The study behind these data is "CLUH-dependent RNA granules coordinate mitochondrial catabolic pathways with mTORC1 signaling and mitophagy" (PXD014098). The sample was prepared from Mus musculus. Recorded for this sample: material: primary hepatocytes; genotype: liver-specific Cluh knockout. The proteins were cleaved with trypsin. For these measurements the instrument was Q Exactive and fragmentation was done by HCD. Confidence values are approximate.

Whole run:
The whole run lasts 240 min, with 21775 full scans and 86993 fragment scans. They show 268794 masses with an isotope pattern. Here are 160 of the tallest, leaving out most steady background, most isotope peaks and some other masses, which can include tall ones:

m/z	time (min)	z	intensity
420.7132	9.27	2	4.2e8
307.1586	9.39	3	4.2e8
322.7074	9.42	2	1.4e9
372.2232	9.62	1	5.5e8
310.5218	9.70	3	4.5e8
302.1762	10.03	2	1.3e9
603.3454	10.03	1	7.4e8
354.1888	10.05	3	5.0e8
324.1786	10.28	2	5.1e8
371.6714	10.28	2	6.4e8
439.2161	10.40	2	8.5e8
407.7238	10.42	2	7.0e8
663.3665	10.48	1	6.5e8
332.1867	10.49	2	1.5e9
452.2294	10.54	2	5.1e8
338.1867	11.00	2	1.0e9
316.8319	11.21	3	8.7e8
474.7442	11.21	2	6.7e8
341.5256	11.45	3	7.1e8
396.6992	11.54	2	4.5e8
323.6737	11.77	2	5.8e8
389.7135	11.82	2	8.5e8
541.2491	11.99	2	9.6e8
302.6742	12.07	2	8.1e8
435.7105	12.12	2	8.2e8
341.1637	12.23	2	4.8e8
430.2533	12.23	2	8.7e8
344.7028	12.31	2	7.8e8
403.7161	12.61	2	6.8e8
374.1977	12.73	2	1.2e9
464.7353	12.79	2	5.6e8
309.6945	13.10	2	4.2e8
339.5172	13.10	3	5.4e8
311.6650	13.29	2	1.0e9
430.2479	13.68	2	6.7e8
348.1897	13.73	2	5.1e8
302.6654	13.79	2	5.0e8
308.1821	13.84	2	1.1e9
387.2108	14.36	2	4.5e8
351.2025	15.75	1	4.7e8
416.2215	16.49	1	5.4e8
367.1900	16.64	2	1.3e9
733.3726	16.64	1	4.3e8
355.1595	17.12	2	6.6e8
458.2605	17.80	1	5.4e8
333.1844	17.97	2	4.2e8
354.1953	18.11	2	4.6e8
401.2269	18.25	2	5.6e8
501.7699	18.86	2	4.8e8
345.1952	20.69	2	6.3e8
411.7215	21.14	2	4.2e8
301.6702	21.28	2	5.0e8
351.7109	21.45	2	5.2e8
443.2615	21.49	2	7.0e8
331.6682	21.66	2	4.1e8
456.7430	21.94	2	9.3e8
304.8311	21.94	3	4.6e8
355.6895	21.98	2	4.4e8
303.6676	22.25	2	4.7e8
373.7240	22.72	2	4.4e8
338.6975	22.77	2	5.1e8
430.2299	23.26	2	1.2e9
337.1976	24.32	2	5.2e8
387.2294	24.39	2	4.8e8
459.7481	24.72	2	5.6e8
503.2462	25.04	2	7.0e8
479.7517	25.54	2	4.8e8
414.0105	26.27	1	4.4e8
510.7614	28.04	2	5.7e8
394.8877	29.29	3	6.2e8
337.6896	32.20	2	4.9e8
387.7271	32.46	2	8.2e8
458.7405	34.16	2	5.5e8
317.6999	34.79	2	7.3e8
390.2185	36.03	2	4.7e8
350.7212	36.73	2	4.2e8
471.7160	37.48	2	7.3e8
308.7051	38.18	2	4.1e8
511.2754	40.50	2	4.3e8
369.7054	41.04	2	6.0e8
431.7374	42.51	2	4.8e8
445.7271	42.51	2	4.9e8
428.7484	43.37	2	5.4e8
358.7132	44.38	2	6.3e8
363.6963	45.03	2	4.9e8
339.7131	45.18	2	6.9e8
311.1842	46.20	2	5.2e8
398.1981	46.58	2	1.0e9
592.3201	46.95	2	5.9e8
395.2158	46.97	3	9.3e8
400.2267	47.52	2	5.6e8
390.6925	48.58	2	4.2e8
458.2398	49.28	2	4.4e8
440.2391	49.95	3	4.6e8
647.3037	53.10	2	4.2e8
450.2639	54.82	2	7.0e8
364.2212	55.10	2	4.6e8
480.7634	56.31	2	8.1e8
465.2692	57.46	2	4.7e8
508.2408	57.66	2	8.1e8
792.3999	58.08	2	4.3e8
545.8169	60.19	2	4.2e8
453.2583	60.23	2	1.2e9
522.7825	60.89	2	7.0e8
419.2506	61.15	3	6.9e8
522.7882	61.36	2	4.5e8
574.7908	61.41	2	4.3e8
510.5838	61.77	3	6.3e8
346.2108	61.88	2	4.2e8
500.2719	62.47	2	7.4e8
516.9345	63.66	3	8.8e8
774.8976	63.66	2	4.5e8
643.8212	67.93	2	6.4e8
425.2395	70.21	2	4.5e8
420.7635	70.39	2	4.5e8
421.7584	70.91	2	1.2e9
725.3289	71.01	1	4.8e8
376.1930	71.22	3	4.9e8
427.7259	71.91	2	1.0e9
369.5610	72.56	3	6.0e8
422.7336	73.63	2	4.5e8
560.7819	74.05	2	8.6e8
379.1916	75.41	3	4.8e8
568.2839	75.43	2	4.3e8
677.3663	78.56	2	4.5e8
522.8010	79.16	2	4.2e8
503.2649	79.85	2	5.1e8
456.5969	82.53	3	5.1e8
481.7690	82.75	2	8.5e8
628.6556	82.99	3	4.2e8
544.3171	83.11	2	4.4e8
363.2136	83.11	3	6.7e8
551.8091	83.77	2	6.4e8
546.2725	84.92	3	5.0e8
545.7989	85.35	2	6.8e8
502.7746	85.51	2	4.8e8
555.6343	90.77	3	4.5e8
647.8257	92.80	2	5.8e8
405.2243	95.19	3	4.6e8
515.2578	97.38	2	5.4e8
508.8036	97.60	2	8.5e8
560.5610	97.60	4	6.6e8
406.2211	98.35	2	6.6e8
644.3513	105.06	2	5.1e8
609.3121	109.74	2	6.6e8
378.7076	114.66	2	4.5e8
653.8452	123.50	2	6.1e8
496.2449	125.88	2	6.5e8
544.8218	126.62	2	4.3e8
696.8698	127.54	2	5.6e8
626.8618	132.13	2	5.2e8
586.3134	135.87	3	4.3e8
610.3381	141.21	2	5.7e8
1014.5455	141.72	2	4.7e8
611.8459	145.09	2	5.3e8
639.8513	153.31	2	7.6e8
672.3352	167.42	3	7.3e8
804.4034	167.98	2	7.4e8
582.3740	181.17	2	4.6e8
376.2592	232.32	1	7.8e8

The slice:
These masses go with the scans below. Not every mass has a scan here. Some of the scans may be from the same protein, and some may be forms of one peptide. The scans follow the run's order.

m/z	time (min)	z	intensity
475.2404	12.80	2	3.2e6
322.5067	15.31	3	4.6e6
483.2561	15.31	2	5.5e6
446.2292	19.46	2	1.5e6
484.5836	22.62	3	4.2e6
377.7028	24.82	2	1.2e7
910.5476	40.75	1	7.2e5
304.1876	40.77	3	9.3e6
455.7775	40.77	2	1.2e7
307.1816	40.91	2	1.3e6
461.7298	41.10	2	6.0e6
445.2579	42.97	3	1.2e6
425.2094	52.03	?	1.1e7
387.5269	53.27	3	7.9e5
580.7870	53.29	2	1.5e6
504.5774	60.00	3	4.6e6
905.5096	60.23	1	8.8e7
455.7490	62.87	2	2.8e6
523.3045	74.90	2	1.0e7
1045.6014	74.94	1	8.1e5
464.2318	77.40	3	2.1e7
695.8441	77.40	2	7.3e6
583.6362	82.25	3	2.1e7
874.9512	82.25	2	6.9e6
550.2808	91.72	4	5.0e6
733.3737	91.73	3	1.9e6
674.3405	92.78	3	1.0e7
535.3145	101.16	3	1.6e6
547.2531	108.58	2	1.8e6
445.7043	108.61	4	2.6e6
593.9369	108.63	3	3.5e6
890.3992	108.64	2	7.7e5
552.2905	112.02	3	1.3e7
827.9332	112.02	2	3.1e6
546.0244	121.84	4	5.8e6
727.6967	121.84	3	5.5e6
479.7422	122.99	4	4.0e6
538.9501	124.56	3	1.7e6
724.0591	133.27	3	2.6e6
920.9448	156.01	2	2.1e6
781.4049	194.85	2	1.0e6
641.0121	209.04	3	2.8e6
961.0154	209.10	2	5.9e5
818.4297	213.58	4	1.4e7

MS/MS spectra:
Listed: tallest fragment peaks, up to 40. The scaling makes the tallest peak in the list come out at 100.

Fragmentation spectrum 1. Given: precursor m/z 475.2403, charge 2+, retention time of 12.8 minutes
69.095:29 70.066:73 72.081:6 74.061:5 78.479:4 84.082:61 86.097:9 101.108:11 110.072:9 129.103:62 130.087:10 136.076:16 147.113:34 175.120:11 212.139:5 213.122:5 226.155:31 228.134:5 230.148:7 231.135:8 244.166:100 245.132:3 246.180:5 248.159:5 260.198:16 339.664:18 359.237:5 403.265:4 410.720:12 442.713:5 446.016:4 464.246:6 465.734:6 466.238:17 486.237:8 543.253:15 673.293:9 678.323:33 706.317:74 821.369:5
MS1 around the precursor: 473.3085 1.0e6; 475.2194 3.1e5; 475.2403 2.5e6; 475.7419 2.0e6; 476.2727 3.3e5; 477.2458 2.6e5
Leading candidate: ERAEGYPK (confident)
What each peak is:
  70.066 P immonium
  84.082 K-NH3 immonium
  101.108 K immonium
  129.103 y1-H2O
  130.087 y1-NH3
  136.076 Y immonium
  147.113 y1
  226.155 y2-H2O
  244.166 y2
  410.720 y7++
  466.238 parent-H2O++
  486.237 b4
  543.253 b5
  678.323 a6
  706.317 b6

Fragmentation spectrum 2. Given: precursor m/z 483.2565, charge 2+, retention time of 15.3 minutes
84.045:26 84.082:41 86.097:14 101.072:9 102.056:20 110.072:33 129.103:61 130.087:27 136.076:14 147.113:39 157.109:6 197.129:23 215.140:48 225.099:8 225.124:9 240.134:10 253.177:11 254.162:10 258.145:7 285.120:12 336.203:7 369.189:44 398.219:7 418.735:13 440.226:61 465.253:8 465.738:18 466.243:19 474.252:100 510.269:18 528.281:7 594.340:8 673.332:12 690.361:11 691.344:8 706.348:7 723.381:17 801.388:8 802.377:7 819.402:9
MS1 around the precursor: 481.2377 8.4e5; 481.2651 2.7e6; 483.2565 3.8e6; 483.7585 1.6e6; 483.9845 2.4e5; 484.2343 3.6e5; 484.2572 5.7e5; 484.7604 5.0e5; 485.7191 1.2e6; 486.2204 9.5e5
Leading candidate: ELERYQK (confident)
What each peak is:
  84.045 E-H2O immonium
  84.082 K-NH3 immonium
  86.097 L/I immonium
  101.072 Q immonium
  102.056 a1
  129.103 y1-H2O
  130.087 y1-NH3
  136.076 Y immonium
  147.113 y1
  215.140 a2
  225.124 b2-H2O
  258.145 y2-NH3
  418.735 y6++
  474.252 parent-H2O++
  510.269 b4-H2O
  528.281 b4
  594.340 y4
  673.332 b5-H2O
  691.344 b5
  706.348 y5-NH3
  723.381 y5
  801.388 b6-H2O
  802.377 b6-NH3
  819.402 b6

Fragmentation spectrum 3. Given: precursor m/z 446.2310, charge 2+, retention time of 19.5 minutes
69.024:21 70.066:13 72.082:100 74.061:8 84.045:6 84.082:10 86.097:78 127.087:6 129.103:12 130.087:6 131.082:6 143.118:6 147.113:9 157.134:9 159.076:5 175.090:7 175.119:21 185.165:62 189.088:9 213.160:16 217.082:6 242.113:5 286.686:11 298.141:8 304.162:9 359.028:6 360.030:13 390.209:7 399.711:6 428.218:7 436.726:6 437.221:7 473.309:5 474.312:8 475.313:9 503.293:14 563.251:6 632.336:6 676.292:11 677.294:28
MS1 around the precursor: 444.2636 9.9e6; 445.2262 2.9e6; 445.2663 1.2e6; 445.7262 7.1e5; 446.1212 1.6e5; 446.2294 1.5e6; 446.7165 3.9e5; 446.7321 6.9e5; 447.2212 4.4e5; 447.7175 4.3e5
Leading candidate: GTTELNTR (confident)
What each peak is:
  74.061 T immonium
  84.045 E-H2O immonium
  86.097 L/I immonium
  131.082 a2
  159.076 b2
  175.119 y1
  242.113 b3-H2O
  390.209 y3
  437.221 parent-H2O++
  503.293 y4
  632.336 y5

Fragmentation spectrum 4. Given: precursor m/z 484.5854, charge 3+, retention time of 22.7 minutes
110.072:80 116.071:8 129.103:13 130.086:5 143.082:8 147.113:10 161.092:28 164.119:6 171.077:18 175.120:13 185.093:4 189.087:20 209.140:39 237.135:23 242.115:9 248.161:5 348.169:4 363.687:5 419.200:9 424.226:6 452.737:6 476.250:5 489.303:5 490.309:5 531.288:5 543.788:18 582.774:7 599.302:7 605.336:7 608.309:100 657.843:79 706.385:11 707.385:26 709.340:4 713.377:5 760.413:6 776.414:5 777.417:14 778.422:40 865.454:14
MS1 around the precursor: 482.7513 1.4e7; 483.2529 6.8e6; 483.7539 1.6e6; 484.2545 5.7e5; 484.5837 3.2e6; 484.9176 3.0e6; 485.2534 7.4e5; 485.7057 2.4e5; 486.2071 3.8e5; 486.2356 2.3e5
Leading candidate: HVEAQRAEENIR (confident)
What each peak is:
  110.072 H immonium
  175.120 y1
  209.140 a2
  237.135 b2
  348.169 b3-H2O
  419.200 b4-H2O
  531.288 y4
  543.788 y9++
  582.774 b10++
  599.302 y10-H2O++
  608.309 y10++
  657.843 y11++

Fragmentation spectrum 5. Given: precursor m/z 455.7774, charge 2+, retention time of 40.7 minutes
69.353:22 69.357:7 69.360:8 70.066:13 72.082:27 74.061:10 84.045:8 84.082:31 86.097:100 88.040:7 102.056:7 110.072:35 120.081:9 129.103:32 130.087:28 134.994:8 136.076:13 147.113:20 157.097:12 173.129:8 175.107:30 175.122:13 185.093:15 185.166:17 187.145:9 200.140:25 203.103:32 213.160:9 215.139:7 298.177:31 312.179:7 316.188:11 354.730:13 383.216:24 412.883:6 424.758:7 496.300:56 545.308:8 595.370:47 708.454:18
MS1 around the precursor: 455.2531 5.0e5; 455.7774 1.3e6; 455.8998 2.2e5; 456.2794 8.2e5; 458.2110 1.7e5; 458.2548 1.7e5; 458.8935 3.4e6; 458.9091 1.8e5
Leading candidate: TTIVIAHR (confident)
What each peak is:
  72.082 V immonium
  74.061 a1
  86.097 L/I immonium
  110.072 H immonium
  175.107 a2
  175.122 y1
  185.093 b2-H2O
  185.166 internal IV-CO
  187.145 internal TI-CO
  203.103 b2
  213.160 internal IV
  215.139 internal TI
  298.177 b3-H2O
  312.179 y2
  316.188 b3
  354.730 y6++
  383.216 y3
  496.300 y4
  595.370 y5
  708.454 y6

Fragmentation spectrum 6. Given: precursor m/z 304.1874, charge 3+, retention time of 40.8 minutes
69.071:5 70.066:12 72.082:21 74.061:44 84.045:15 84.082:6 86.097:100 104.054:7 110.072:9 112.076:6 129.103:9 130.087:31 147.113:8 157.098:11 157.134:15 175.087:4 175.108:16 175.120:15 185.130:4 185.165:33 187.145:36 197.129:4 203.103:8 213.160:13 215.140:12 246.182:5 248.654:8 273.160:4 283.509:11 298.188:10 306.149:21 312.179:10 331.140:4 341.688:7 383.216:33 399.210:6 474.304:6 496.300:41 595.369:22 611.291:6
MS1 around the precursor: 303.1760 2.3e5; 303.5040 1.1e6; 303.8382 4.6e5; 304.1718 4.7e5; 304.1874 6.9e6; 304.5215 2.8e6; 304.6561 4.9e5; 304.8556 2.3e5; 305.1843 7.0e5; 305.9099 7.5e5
Same neutral mass as scan 5, in a different charge state and at about the same time. Recurring here: that scan's b2, y1, y2, y3, y4 and y5.
Leading candidate: TTIVIAHR (confident)
What each peak is:
  72.082 V immonium
  74.061 a1
  86.097 L/I immonium
  110.072 H immonium
  157.134 internal IA-CO
  175.108 a2
  175.120 y1
  185.130 internal IA
  185.165 internal IV-CO
  187.145 internal TI-CO
  197.129 internal TI-H2O
  203.103 b2
  213.160 internal IV
  215.140 internal TI
  248.654 y4++
  298.188 y5++
  312.179 y2
  383.216 y3
  496.300 y4
  595.369 y5

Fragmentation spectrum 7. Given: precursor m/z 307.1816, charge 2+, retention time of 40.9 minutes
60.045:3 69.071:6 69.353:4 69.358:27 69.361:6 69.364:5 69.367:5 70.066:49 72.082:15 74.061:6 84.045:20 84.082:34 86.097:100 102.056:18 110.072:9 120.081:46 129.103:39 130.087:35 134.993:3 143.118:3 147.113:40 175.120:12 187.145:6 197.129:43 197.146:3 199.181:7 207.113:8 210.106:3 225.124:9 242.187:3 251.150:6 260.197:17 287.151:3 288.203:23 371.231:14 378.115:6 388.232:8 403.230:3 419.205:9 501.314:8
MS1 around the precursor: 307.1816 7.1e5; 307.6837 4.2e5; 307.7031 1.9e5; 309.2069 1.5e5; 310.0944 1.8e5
Leading candidate: unknown

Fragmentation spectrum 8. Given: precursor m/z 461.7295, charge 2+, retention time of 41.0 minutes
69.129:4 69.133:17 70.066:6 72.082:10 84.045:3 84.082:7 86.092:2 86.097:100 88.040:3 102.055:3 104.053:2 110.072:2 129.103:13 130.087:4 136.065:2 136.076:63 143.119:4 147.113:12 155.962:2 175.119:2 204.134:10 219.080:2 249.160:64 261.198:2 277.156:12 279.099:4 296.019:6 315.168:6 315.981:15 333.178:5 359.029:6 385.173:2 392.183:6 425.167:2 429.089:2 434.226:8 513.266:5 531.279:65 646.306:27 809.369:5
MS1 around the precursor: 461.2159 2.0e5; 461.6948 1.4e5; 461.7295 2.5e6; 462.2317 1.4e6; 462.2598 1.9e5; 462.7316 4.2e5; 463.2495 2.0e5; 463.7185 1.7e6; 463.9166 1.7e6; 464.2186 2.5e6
Leading candidate: LYDPTEGK (confident)
What each peak is:
  70.066 P immonium
  84.045 E-H2O immonium
  84.082 K-NH3 immonium
  86.097 L/I immonium
  88.040 D immonium
  102.055 E immonium
  129.103 y1-H2O
  130.087 y1-NH3
  136.076 Y immonium
  147.113 y1
  204.134 y2
  249.160 a2
  277.156 b2
  279.099 internal YD
  315.168 y3-H2O
  333.178 y3
  385.173 internal PTEG
  392.183 b3
  434.226 y4
  513.266 y5-H2O
  531.279 y5
  646.306 y6
  809.369 y7

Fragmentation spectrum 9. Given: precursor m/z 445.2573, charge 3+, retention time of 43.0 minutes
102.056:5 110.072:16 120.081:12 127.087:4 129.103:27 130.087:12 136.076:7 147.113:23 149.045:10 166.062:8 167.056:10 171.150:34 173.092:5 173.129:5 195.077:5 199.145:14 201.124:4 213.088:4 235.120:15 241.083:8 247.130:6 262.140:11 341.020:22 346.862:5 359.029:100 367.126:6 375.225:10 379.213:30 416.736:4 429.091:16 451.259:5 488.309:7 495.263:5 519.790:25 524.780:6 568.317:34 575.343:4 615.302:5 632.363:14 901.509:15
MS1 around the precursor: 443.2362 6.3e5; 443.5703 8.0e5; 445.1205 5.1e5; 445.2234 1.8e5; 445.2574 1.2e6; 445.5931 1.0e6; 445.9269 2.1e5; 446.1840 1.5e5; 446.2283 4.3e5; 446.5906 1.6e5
Leading candidate: VVPHDEIVRAAK (fairly confident)
What each peak is:
  102.056 E immonium
  110.072 H immonium
  129.103 y1-H2O
  130.087 y1-NH3
  147.113 y1
  171.150 a2
  199.145 b2
  201.124 y2-NH3
  346.862 y9+++
  379.213 y10+++
  451.259 y8++
  519.790 y9++
  568.317 y10++
  901.509 y8

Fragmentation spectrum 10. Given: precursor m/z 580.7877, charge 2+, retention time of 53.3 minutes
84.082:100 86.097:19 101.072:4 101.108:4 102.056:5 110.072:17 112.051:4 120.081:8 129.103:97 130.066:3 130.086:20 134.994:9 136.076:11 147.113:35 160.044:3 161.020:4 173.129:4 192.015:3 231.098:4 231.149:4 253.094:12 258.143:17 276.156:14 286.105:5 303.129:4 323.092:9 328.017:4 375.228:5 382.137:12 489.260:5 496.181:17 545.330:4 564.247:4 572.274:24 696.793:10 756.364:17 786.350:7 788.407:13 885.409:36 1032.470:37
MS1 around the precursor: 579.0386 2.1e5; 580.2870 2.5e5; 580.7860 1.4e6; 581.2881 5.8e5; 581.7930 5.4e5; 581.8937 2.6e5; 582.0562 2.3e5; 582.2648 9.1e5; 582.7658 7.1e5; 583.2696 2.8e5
Leading candidate: KFESMYVEK (confident)
What each peak is:
  84.082 K-NH3 immonium
  101.108 a1
  102.056 E immonium
  120.081 F immonium
  129.103 y1-H2O
  130.086 y1-NH3
  136.076 Y immonium
  147.113 y1
  258.143 y2-H2O
  276.156 y2
  375.228 y3
  572.274 parent-NH3++
  756.364 y6
  786.350 b6
  885.409 b7
  1032.470 y8

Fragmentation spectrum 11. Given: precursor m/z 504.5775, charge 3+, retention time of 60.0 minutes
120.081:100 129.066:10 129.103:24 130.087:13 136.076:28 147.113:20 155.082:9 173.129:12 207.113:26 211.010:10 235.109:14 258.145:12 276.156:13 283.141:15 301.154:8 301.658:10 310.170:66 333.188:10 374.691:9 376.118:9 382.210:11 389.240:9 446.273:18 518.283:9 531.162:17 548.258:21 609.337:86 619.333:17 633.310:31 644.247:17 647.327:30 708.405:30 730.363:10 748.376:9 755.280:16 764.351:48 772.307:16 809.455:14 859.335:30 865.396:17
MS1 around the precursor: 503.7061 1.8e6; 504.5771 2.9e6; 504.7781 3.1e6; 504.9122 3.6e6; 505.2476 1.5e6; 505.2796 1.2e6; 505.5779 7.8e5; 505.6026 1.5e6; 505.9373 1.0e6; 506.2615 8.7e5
Leading candidate: YGRGNVTMDEIEK (confident)
What each peak is:
  129.103 y1-H2O
  130.087 y1-NH3
  136.076 Y immonium
  147.113 y1
  258.145 y2-H2O
  276.156 y2
  374.691 b7++
  376.118 internal MDE
  389.240 y3
  518.283 y4
  548.258 b5
  619.333 a6
  633.310 y5
  647.327 b6
  730.363 b7-H2O
  748.376 b7
  764.351 y6
  865.396 y7

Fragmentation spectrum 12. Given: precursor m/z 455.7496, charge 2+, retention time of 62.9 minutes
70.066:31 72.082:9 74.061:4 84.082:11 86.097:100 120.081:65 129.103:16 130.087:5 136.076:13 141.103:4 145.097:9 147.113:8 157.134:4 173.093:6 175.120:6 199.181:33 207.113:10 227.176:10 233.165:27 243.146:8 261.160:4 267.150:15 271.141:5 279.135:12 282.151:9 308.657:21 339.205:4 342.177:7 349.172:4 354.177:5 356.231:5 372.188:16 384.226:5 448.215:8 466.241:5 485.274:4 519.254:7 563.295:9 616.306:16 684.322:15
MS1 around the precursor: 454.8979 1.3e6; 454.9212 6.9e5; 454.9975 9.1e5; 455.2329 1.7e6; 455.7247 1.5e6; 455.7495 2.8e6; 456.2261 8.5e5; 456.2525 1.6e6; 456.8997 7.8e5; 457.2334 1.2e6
Leading candidate: ILSTFSDK (leaning) / ILSSFTDK (doubtful)
What each peak is (best match):
  74.061 T immonium
  84.082 K-NH3 immonium
  86.097 L/I immonium
  120.081 F immonium
  129.103 y1-H2O
  130.087 y1-NH3
  147.113 y1
  199.181 a2
  227.176 b2
  349.172 y3
  684.322 y6

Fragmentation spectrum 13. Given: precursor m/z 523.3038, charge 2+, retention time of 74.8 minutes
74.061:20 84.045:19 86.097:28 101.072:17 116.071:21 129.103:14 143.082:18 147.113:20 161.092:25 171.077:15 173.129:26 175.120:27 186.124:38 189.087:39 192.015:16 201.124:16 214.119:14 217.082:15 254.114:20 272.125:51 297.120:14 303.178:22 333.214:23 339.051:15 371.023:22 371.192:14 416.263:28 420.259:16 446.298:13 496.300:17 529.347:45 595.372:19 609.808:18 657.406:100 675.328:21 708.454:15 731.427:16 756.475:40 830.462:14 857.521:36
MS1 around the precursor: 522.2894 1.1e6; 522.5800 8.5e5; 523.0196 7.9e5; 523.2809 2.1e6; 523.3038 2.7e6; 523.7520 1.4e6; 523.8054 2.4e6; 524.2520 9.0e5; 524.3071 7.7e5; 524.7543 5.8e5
Leading candidate: STTVQLLQR (confident)
What each peak is:
  74.061 T immonium
  84.045 Q-NH3 immonium
  86.097 L/I immonium
  101.072 Q immonium
  161.092 a2
  171.077 b2-H2O
  173.129 internal TV-CO
  175.120 y1
  189.087 b2
  201.124 internal TV
  272.125 b3-H2O
  303.178 y2
  371.192 b4-H2O
  416.263 y3
  420.259 y7-H2O++
  529.347 y4
  657.406 y5
  756.475 y6
  857.521 y7

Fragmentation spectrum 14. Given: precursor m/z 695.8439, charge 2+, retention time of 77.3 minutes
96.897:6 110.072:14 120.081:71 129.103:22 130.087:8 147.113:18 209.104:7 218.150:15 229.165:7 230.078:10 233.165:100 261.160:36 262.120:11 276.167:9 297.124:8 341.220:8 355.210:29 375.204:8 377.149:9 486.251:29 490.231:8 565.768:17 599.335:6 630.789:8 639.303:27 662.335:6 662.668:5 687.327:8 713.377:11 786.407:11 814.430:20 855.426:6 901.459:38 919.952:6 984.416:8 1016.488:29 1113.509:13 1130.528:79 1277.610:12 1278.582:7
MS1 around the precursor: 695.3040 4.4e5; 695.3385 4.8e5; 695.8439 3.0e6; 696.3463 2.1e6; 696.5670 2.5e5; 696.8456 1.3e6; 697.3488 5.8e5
Leading candidate: IFNDSTNIMHAK (confident)
What each peak is:
  110.072 H immonium
  120.081 F immonium
  129.103 y1-H2O
  130.087 y1-NH3
  147.113 y1
  209.104 internal HA
  218.150 y2
  230.078 internal ND
  233.165 a2
  261.160 b2
  262.120 internal FN
  355.210 y3
  375.204 b3
  377.149 internal FND
  486.251 y4
  490.231 b4
  565.768 y10++
  599.335 y5
  630.789 y11-NH3++
  639.303 y11++
  687.327 parent-NH3++
  713.377 y6
  814.430 y7
  901.459 y8
  1016.488 y9
  1113.509 y10-NH3
  1130.528 y10

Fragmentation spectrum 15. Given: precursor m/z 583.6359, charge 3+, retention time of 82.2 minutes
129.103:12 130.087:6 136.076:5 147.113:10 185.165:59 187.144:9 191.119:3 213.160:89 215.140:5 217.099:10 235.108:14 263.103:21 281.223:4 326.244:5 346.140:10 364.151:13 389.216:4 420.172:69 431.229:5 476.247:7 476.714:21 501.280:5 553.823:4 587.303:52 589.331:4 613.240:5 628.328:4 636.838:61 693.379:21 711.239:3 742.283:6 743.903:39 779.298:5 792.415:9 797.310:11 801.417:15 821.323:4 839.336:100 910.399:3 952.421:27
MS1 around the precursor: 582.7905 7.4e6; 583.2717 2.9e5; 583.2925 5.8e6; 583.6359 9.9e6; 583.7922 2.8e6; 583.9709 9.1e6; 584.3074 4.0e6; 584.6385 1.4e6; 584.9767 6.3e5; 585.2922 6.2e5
Leading candidate: FDTLVGDRGAQLSGGQK (confident)
What each peak is:
  129.103 y1-H2O
  130.087 y1-NH3
  147.113 y1
  235.108 a2
  263.103 b2
  346.140 b3-H2O
  364.151 b3
  389.216 y4
  476.247 y5
  501.280 y10++
  587.303 y12++
  589.331 y6
  628.328 b12-H2O++
  636.838 y13++
  693.379 y14++
  743.903 y15++
  792.415 y16-H2O++
  801.417 y16++

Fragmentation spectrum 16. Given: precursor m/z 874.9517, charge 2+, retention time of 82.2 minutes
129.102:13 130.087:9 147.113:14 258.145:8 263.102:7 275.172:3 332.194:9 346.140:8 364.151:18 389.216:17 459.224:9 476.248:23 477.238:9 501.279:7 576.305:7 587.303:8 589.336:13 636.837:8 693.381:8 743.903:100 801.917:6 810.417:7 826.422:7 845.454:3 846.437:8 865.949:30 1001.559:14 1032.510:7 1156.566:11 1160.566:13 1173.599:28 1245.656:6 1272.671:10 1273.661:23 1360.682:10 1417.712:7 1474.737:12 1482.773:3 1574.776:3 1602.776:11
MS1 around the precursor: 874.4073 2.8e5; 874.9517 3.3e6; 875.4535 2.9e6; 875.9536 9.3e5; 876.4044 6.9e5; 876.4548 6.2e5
The same neutral mass as scan 15, at another charge and at about the same time. Recurring here: that scan's y4, y5, y6, y10++, y12++, y13++, y14++ and y15++.
Leading candidate: FDTLVGDRGAQLSGGQK (confident)
What each peak is:
  129.102 y1-H2O
  130.087 y1-NH3
  147.113 y1
  258.145 y2-NH3
  263.102 b2
  275.172 y2
  332.194 y3
  346.140 b3-H2O
  364.151 b3
  389.216 y4
  459.224 b4-H2O
  476.248 y5
  477.238 b4
  501.279 y10++
  576.305 b5
  587.303 y12++
  589.336 y6
  636.837 y13++
  693.381 y14++
  743.903 y15++
  845.454 y9
  865.949 parent-H2O++
  1001.559 y10
  1032.510 b10
  1156.566 y12-NH3
  1160.566 b11
  1173.599 y12
  1245.656 a12
  1272.671 y13
  1273.661 b12
  1360.682 b13
  1417.712 b14
  1474.737 b15
  1602.776 b16

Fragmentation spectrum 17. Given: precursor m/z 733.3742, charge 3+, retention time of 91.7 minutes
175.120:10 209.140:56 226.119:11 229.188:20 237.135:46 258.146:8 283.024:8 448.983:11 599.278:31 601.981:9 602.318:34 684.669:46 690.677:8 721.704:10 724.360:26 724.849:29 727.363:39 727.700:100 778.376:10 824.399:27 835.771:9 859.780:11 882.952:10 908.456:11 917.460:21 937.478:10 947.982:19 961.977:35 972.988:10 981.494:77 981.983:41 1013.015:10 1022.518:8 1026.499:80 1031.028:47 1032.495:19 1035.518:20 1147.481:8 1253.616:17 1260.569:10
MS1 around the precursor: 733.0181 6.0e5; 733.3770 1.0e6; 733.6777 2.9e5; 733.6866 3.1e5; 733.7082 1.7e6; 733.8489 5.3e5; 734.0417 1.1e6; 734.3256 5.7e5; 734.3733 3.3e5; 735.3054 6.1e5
Compared with scan 4, the neutral mass is about 746.37 Da heavier. The peaks in common include scan 4's b2. Moved by the same mass, divided by the ion's charge: that scan's y10++ to 981.494 (y17++ here), y11++ to 1031.028 (y18++ here).
Leading candidate: HVEAQRAEENIRSLMSAEK (fairly confident)
What each peak is:
  209.140 a2
  237.135 b2
  258.146 y2-H2O
  727.363 parent-H2O+++
  727.700 parent-NH3+++
  882.952 b15++
  908.456 y16-NH3++
  917.460 b16-H2O++
  961.977 b17++
  972.988 y17-NH3++
  981.494 y17++
  1022.518 y18-NH3++
  1026.499 b18++
  1031.028 y18++
  1032.495 b9-H2O

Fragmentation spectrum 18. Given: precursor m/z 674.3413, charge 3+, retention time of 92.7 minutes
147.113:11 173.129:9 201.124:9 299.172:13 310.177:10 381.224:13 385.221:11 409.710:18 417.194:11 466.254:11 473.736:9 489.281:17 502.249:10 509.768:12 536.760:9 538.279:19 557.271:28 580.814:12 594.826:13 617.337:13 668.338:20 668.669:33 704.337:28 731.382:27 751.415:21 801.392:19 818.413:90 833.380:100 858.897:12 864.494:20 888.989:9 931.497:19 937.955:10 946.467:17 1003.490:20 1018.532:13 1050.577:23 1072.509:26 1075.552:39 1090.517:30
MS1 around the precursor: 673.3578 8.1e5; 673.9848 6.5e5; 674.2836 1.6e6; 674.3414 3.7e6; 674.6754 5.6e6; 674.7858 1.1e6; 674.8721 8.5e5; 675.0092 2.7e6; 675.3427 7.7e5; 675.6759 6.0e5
Leading candidate: RLDGDFELGSISNQGREK (confident)
What each peak is:
  147.113 y1
  173.129 internal SI-CO
  201.124 internal SI
  385.221 b3
  409.710 y7++
  417.194 b7++
  466.254 y8++
  473.736 b8++
  489.281 y4
  502.249 b9++
  509.768 y9++
  536.760 b10-H2O++
  538.279 y10++
  557.271 b5
  594.826 y11++
  617.337 y5
  668.338 parent-H2O+++
  668.669 parent-NH3+++
  704.337 b6
  731.382 y6
  801.392 y7-NH3
  818.413 y7
  833.380 b7
  931.497 y8
  937.955 b17++
  946.467 b8
  1003.490 b9
  1018.532 y9
  1072.509 b10-H2O
  1075.552 y10
  1090.517 b10
Probably mixed in: VAQWLIQEPHK [z=2] - b3 299.172, y3 381.224, y6 751.415, y7 864.494, y8 1050.577

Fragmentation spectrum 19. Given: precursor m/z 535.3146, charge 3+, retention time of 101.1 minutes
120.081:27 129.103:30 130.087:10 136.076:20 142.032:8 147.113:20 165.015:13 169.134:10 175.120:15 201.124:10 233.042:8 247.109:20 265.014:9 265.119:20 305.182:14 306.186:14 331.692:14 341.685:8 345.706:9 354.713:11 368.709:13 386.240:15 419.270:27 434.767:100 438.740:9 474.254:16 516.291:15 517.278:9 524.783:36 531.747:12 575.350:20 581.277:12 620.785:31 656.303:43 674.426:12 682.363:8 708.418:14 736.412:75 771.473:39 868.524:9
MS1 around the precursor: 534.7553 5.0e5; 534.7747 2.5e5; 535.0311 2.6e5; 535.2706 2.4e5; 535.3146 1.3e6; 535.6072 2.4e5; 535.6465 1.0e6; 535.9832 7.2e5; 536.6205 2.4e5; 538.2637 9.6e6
Leading candidate: ESLRLHPPVTVISR (fairly confident)
What each peak is:
  175.120 y1
  368.709 b6++
  386.240 y7++
  434.767 y8++
  575.350 y5
  674.426 y6
  708.418 a6
  736.412 b6
  771.473 y7
  868.524 y8

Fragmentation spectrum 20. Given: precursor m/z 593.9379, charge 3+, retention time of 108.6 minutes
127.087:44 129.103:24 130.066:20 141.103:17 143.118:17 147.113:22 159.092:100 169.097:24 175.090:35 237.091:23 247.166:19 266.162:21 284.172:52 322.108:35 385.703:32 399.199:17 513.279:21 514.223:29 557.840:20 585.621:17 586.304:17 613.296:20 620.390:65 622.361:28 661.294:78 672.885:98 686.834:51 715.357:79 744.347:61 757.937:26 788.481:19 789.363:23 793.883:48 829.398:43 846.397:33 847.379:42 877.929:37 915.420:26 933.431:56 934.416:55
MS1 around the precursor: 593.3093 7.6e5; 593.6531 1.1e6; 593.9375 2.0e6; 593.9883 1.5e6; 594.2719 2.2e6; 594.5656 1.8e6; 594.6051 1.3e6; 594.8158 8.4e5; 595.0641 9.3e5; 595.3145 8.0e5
Leading candidate: AMLRQDMSWFDDHK (confident)
What each peak is:
  129.103 y1-H2O
  147.113 y1
  159.092 W immonium
  175.090 a2
  266.162 y2-H2O
  284.172 y2
  399.199 y3
  513.279 internal LRQD
  514.223 y4
  661.294 y5
  715.357 b6
  789.363 y12++
  846.397 b7
  847.379 y6
  915.420 b8-H2O
  933.431 b8
  934.416 y7

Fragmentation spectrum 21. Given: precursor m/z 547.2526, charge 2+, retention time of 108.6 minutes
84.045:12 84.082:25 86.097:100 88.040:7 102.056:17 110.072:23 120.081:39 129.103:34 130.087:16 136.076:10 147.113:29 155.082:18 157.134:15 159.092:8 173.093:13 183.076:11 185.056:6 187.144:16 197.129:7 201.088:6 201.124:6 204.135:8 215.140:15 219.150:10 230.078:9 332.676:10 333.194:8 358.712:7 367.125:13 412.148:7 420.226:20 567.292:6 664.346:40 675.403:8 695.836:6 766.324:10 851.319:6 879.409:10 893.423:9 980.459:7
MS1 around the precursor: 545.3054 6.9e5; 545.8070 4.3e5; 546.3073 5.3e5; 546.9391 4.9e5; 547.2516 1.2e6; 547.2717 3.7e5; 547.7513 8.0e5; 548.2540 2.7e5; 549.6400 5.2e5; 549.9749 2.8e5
Leading candidate: EADNPFSWK (confident)
What each peak is:
  84.045 E-H2O immonium
  84.082 K-NH3 immonium
  88.040 D immonium
  102.056 a1
  120.081 F immonium
  129.103 y1-H2O
  130.087 y1-NH3
  147.113 y1
  159.092 W immonium
  173.093 a2
  183.076 b2-H2O
  201.088 b2
  332.676 y5++
  333.194 y2
  412.148 b4-H2O
  420.226 y3
  567.292 y4
  664.346 y5
  893.423 y7

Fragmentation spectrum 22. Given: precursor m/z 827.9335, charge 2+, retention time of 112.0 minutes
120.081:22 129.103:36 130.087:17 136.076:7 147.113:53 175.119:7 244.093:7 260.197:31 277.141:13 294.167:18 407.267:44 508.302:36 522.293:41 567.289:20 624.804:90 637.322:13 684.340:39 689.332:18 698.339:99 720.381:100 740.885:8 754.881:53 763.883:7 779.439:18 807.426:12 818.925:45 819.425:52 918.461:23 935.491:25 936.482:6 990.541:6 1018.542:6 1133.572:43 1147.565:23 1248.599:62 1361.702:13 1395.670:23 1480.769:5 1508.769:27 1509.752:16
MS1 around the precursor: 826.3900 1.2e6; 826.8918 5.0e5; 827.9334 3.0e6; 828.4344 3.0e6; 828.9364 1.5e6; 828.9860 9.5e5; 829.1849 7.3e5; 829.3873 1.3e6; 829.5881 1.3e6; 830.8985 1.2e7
Leading candidate: HRTLPDQGLDDFLK (confident)
What each peak is:
  120.081 F immonium
  129.103 y1-H2O
  130.087 y1-NH3
  147.113 y1
  244.093 internal DQ
  260.197 y2
  277.141 b2-NH3
  294.167 b2
  407.267 y3
  508.302 b4
  522.293 y4
  567.289 b10++
  624.804 b11++
  637.322 y5
  689.332 b12-H2O++
  698.339 b12++
  720.381 b6
  754.881 b13++
  807.426 y7
  818.925 parent-H2O++
  819.425 parent-NH3++
  918.461 y8-NH3
  935.491 y8
  1018.542 b9
  1133.572 b10
  1147.565 y10
  1248.599 b11
  1361.702 y12
  1395.670 b12

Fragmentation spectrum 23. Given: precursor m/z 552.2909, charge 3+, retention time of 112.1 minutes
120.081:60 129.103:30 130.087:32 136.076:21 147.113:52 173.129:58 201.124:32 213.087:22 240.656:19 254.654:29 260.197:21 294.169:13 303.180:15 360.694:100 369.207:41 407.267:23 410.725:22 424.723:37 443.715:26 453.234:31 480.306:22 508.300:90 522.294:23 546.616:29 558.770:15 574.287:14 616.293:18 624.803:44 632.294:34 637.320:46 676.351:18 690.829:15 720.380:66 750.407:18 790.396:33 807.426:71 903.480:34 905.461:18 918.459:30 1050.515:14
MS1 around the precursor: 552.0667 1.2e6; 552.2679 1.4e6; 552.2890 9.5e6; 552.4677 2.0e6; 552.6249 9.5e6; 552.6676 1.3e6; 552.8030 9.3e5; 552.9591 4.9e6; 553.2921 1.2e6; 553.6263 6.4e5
The same neutral mass as scan 22, in a different charge state and at about the same time. The peaks in common include that scan's b6, b11++, y1, y2, y3, y4, y5 and y7.
Leading candidate: HRTLPDQGLDDFLK (confident)
What each peak is:
  120.081 F immonium
  129.103 y1-H2O
  130.087 y1-NH3
  147.113 y1
  213.087 internal PD
  254.654 b4++
  260.197 y2
  294.169 b2
  303.180 b5++
  360.694 b6++
  407.267 y3
  424.723 b7++
  453.234 b8++
  480.306 a4
  508.300 b4
  522.294 y4
  546.616 parent-NH3+++
  574.287 y10++
  616.293 b11-NH3++
  624.803 b11++
  637.320 y5
  720.380 b6
  750.407 y6
  790.396 y7-NH3
  807.426 y7
  905.461 b8
  918.459 y8-NH3
  1050.515 y9

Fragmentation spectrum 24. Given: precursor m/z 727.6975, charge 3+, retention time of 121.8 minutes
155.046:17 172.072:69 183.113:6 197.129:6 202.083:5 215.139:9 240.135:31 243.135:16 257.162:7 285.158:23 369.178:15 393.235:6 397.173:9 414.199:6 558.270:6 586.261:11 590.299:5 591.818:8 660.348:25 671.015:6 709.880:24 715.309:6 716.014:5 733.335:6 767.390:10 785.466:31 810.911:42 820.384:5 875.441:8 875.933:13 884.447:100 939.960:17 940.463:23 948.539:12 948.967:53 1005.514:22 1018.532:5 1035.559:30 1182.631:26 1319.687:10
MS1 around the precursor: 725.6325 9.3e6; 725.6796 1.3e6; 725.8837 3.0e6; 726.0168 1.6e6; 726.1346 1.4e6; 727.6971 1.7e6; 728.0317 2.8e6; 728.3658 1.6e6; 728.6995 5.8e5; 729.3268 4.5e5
Leading candidate: GNLEFSDVHFSYPSRANIK (confident)
What each peak is:
  155.046 b2-NH3
  172.072 b2
  215.139 internal LE-CO
  243.135 internal LE
  257.162 a3
  285.158 b3
  393.235 y7++
  397.173 b4-NH3
  414.199 b4
  591.818 y10++
  660.348 y11++
  709.880 y12++
  767.390 y13++
  785.466 y7
  810.911 y14++
  875.441 y15-H2O++
  875.933 y15-NH3++
  884.447 y15++
  939.960 y16-H2O++
  940.463 y16-NH3++
  948.967 y16++
  1005.514 y17++
  1018.532 y9-NH3
  1035.559 y9
  1182.631 y10
  1319.687 y11

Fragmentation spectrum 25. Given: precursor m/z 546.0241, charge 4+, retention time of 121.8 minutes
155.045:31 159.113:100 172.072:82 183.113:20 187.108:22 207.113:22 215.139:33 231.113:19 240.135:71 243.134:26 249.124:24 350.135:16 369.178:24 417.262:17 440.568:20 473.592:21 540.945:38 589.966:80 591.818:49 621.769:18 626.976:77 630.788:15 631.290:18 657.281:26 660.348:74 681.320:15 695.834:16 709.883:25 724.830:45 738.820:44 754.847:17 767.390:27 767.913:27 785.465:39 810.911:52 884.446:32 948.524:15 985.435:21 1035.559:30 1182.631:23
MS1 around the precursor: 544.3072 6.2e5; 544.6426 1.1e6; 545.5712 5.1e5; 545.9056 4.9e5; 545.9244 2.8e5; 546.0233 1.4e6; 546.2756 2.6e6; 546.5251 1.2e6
Same neutral mass as scan 24, at another charge and at about the same time. Shared peaks include scan 24's y9, y10, y10++, y11++, y12++, y13++, y14++ and y15++.
Leading candidate: GNLEFSDVHFSYPSRANIK (confident)
What each peak is:
  155.045 b2-NH3
  172.072 b2
  215.139 internal LE-CO
  243.134 internal LE
  350.135 internal FSD
  440.568 y11+++
  473.592 y12+++
  540.945 y14+++
  589.966 y15+++
  591.818 y10++
  660.348 y11++
  709.883 y12++
  738.820 b13-NH3++
  767.390 y13++
  785.465 y7
  810.911 y14++
  884.446 y15++
  948.524 y8
  1035.559 y9
  1182.631 y10

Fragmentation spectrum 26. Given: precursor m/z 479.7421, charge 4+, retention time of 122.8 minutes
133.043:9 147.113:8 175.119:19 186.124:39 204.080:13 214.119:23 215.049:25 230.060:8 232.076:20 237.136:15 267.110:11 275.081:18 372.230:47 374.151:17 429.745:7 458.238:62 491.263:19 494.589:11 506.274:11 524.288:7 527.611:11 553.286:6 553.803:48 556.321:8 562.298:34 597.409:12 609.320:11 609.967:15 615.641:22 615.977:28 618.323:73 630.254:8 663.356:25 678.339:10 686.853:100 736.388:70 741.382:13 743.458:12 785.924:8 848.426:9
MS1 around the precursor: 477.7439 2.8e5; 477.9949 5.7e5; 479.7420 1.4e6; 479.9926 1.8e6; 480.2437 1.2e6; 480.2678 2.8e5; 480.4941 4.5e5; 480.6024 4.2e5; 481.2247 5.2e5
Leading candidate: AC[Carbamidomethyl]NVVHEFTDAVIRER (confident)
What each peak is:
  133.043 C(cam) immonium
  175.119 y1
  186.124 internal NV-CO
  204.080 a2
  214.119 internal NV
  232.076 b2
  237.136 internal VH
  267.110 internal HE
  275.081 internal C[Carbamidomethyl]N
  372.230 y6++
  374.151 internal C[Carbamidomethyl]NV
  429.745 y7++
  458.238 y11+++
  491.263 y12+++
  524.288 y13+++
  553.803 y9++
  556.321 y4-NH3
  562.298 y14+++
  609.320 y10-H2O++
  615.641 y15+++
  615.977 y15+++ isotope
  618.323 y10++
  678.339 y11-NH3++
  686.853 y11++
  736.388 y12++
  743.458 y6
  785.924 y13++

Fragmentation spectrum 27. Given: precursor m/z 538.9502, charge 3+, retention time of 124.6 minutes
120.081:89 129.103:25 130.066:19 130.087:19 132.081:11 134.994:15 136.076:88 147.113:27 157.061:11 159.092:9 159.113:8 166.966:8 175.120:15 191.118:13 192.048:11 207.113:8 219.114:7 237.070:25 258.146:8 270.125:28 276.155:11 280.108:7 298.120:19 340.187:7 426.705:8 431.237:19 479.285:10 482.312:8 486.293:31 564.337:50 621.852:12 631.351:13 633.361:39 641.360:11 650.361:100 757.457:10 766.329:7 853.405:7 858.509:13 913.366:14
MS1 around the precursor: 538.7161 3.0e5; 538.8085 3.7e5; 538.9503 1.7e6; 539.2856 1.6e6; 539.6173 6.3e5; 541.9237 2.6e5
Leading candidate: EWGDGIRGLSLNAAR (confident)
What each peak is:
  159.092 W immonium
  175.120 y1
  258.146 internal GLS
  298.120 b2-H2O
  431.237 y4
  479.285 y9++
  564.337 y11++
  621.852 y12++
  631.351 y6
  641.360 y13-H2O++
  650.361 y13++
  853.405 b8-H2O

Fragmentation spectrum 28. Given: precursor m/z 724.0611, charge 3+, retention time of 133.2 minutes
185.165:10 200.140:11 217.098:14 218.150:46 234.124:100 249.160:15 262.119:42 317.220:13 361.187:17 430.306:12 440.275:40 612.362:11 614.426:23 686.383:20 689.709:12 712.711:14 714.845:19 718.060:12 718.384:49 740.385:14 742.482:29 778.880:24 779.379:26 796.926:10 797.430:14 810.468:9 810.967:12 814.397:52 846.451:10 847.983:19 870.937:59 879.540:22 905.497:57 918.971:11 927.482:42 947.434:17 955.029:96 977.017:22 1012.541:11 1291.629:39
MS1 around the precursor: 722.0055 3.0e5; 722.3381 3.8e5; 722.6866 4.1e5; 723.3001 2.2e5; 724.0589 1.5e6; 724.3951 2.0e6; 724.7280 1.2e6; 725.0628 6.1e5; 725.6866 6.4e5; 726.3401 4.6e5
Leading candidate: NFVDTVRDTTAAHQALLVAK (confident)
What each peak is:
  200.140 y2-H2O
  218.150 y2
  234.124 a2
  262.119 b2
  317.220 y3
  361.187 b3
  430.306 y4
  440.275 y8++
  612.362 y12++
  614.426 y6
  714.845 b13++
  718.060 parent-H2O+++
  718.384 parent-NH3+++
  742.482 y7
  778.880 b14++
  779.379 b14++ isotope
  814.397 b15++
  847.983 y16++
  870.937 b16++
  879.540 y8
  905.497 y17++
  918.971 b17-NH3++
  927.482 b17++
  955.029 y18++
  977.017 b18++
  1012.541 b19++
  1291.629 b12

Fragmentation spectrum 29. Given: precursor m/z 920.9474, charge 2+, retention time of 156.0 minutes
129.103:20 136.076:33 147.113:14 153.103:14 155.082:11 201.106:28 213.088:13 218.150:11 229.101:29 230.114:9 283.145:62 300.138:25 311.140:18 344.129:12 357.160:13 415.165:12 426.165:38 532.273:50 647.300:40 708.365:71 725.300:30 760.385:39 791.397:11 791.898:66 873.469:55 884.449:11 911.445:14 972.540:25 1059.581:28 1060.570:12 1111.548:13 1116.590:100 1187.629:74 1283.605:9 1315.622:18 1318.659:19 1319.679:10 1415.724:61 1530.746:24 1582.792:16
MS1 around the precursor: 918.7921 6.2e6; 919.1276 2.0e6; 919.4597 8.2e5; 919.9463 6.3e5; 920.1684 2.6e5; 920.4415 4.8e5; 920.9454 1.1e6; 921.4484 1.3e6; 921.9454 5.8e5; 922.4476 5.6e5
Leading candidate: FYDPMAGSVLLDGQEAK (confident)
What each peak is:
  129.103 y1-H2O
  136.076 Y immonium
  147.113 y1
  201.106 internal PM-CO
  213.088 internal DP
  218.150 y2
  229.101 internal PM
  283.145 a2
  300.138 internal PMA
  311.140 b2
  344.129 internal DPM
  357.160 internal PMAG
  415.165 internal DPMA
  426.165 b3
  532.273 y5
  647.300 y6
  708.365 y14++
  725.300 b6
  760.385 y7
  873.469 y8
  972.540 y9
  1059.581 y10
  1116.590 y11
  1187.629 y12
  1318.659 y13
  1415.724 y14
  1530.746 y15

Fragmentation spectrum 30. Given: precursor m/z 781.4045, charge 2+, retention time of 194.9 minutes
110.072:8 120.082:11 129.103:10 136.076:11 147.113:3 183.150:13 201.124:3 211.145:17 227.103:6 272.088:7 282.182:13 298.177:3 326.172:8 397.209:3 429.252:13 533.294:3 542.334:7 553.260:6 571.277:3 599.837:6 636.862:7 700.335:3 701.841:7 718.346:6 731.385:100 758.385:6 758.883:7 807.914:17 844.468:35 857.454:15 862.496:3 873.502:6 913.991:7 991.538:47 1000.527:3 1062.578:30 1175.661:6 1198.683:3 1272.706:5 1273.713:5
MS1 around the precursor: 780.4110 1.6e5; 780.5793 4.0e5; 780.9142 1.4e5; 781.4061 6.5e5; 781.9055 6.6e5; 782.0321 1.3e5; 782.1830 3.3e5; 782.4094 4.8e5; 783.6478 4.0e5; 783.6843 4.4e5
Leading candidate: DSSPLAFIPFSAGPR (fairly confident)
What each peak is:
  120.082 F immonium
  183.150 internal PL-CO
  211.145 internal PL
  272.088 b3-H2O
  282.182 internal PLA
  298.177 internal SPL
  429.252 internal PLAF
  542.334 internal PLAFI
  553.260 b6-H2O
  571.277 b6
  636.862 y12++
  700.335 b7-H2O
  718.346 b7
  731.385 y7
  844.468 y8
  991.538 y9
  1062.578 y10
  1175.661 y11
  1272.706 y12
  1273.713 y12 isotope

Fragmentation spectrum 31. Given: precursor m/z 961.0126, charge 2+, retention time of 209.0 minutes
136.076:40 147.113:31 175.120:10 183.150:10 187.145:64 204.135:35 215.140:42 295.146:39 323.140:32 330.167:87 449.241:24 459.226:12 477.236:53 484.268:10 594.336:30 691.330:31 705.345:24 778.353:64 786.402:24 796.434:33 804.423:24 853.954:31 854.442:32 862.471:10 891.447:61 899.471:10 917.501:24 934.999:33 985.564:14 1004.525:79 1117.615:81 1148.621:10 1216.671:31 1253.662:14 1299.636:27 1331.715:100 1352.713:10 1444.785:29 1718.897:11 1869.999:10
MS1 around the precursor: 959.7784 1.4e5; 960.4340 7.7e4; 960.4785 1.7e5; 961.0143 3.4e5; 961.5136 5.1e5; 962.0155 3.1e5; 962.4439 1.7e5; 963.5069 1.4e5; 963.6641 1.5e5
Leading candidate: TLDFIDVLLLSKDEDGK (confident)
What each peak is:
  147.113 y1
  187.145 a2
  204.135 y2
  215.140 b2
  330.167 b3
  449.241 a4
  459.226 b4-H2O
  477.236 b4
  691.330 y6
  705.345 b6
  778.353 y7
  786.402 b7-H2O
  796.434 y14++
  804.423 b7
  853.954 y15++
  891.447 y8
  917.501 b8
  1004.525 y9
  1117.615 y10
  1216.671 y11
  1331.715 y12
  1444.785 y13

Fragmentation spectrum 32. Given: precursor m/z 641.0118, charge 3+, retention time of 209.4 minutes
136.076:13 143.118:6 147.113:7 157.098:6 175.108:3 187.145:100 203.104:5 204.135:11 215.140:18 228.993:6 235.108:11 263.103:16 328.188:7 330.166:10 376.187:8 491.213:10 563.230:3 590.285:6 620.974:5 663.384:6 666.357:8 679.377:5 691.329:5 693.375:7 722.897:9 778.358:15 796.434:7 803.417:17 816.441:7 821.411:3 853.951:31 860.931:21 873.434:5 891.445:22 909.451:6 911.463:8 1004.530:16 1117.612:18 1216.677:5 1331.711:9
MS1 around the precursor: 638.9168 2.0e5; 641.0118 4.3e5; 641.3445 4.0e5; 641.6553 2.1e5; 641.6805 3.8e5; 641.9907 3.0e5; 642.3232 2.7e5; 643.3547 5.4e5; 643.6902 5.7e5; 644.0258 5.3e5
Same neutral mass as scan 31, at another charge and at about the same time. Recurring here: that scan's y7, y8, y9, y10, y11, y12, y14++ and y15++.
Leading candidate: TLDFIDVLLLSKDEDGK (confident)
What each peak is:
  147.113 y1
  187.145 a2
  204.135 y2
  215.140 b2
  235.108 internal DF-CO
  263.103 internal DF
  328.188 internal IDV
  330.166 b3
  376.187 internal LDF
  491.213 internal DFID
  563.230 y5
  666.357 y12++
  691.329 y6
  722.897 y13++
  778.358 y7
  796.434 y14++
  853.951 y15++
  873.434 y8-H2O
  891.445 y8
  1004.530 y9
  1117.612 y10
  1216.677 y11
  1331.711 y12

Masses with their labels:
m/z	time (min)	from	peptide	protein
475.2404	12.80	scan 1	ERAEGYPK	Naga
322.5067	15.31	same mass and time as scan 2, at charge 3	ELERYQK	Abcb4
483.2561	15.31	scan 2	ELERYQK	Abcb4
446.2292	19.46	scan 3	GTTELNTR	Abcb4
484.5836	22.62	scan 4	HVEAQRAEENIR	Slc12a7
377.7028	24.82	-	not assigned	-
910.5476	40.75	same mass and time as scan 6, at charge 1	TTIVIAHR	Abcb4 (or a close relative)
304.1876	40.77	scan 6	TTIVIAHR	Abcb4 (or a close relative)
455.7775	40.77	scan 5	TTIVIAHR	Abcb4 (or a close relative)
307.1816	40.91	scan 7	not assigned	-
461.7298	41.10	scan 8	LYDPTEGK	Abcb4
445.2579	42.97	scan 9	VVPHDEIVRAAK	Abcb4
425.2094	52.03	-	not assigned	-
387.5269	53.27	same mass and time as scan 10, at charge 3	KFESMYVEK	Abcb4
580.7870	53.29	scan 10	KFESMYVEK	Abcb4
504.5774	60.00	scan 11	YGRGNVTMDEIEK	Abcb4
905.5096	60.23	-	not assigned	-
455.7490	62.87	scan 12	ILSTFSDK (uncertain)	Abcb4, if the peptide is right
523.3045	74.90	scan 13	STTVQLLQR	Abcb4 (or a close relative)
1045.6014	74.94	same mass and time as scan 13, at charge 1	STTVQLLQR	Abcb4 (or a close relative)
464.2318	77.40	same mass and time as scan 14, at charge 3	IFNDSTNIMHAK	Cyp4f14
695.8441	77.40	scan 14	IFNDSTNIMHAK	Cyp4f14
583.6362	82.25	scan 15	FDTLVGDRGAQLSGGQK	Abcb4
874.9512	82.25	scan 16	FDTLVGDRGAQLSGGQK	Abcb4
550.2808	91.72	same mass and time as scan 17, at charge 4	HVEAQRAEENIRSLMSAEK	Slc12a7
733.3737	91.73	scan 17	HVEAQRAEENIRSLMSAEK	Slc12a7
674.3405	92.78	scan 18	RLDGDFELGSISNQGREK	Abcb4
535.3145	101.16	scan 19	ESLRLHPPVTVISR	Cyp4f14
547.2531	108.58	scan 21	EADNPFSWK	Slc12a7
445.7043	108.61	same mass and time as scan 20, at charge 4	AMLRQDMSWFDDHK	Abcb4
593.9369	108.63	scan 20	AMLRQDMSWFDDHK	Abcb4
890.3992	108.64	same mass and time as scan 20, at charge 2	AMLRQDMSWFDDHK	Abcb4
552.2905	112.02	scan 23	HRTLPDQGLDDFLK	Cyp4f14
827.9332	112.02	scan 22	HRTLPDQGLDDFLK	Cyp4f14
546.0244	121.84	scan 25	GNLEFSDVHFSYPSRANIK	Abcb4
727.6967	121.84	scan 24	GNLEFSDVHFSYPSRANIK	Abcb4
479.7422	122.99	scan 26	AC[Carbamidomethyl]NVVHEFTDAVIRER	Cyp4f14
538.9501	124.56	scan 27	EWGDGIRGLSLNAAR	Slc12a7
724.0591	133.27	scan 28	NFVDTVRDTTAAHQALLVAK	Slc12a7
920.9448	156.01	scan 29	FYDPMAGSVLLDGQEAK	Abcb4
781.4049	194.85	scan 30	DSSPLAFIPFSAGPR	Cyp4f14
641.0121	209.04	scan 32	TLDFIDVLLLSKDEDGK	Cyp4f14
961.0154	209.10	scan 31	TLDFIDVLLLSKDEDGK	Cyp4f14
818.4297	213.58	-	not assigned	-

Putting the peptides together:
- Scans 2, 3, 5, 6, 8, 9, 10, 11, 13, 15, 16, 18, 20, 24, 25 and 29: 13 peptides of Phosphatidylcholine translocator ABCB4 (Abcb4, P21440). These scans cover residues 13-30, 166-173, 272-278, 389-407, 433-449, 489-501, 519-535, 580-587, 791-804, 911-919, 1082-1098 and 1135-1146 of its 1276 residues. 2 of the peptides could also come from a close relative. Scan 12 may belong here too.
- Scans 4, 17, 21, 27 and 28: 5 peptides of Solute carrier family 12 member 7 (Slc12a7, Q9WVL3). These scans cover residues 660-674, 739-757 and 801-829 of its 1083 residues.
- Scans 14, 19, 22, 23, 26, 30, 31 and 32: 6 peptides of Leukotriene-B4 omega-hydroxylase 3 (Cyp4f14, Q9EP75). These scans cover residues 166-177, 259-288, 295-311, 387-400 and 452-466 of its 524 residues.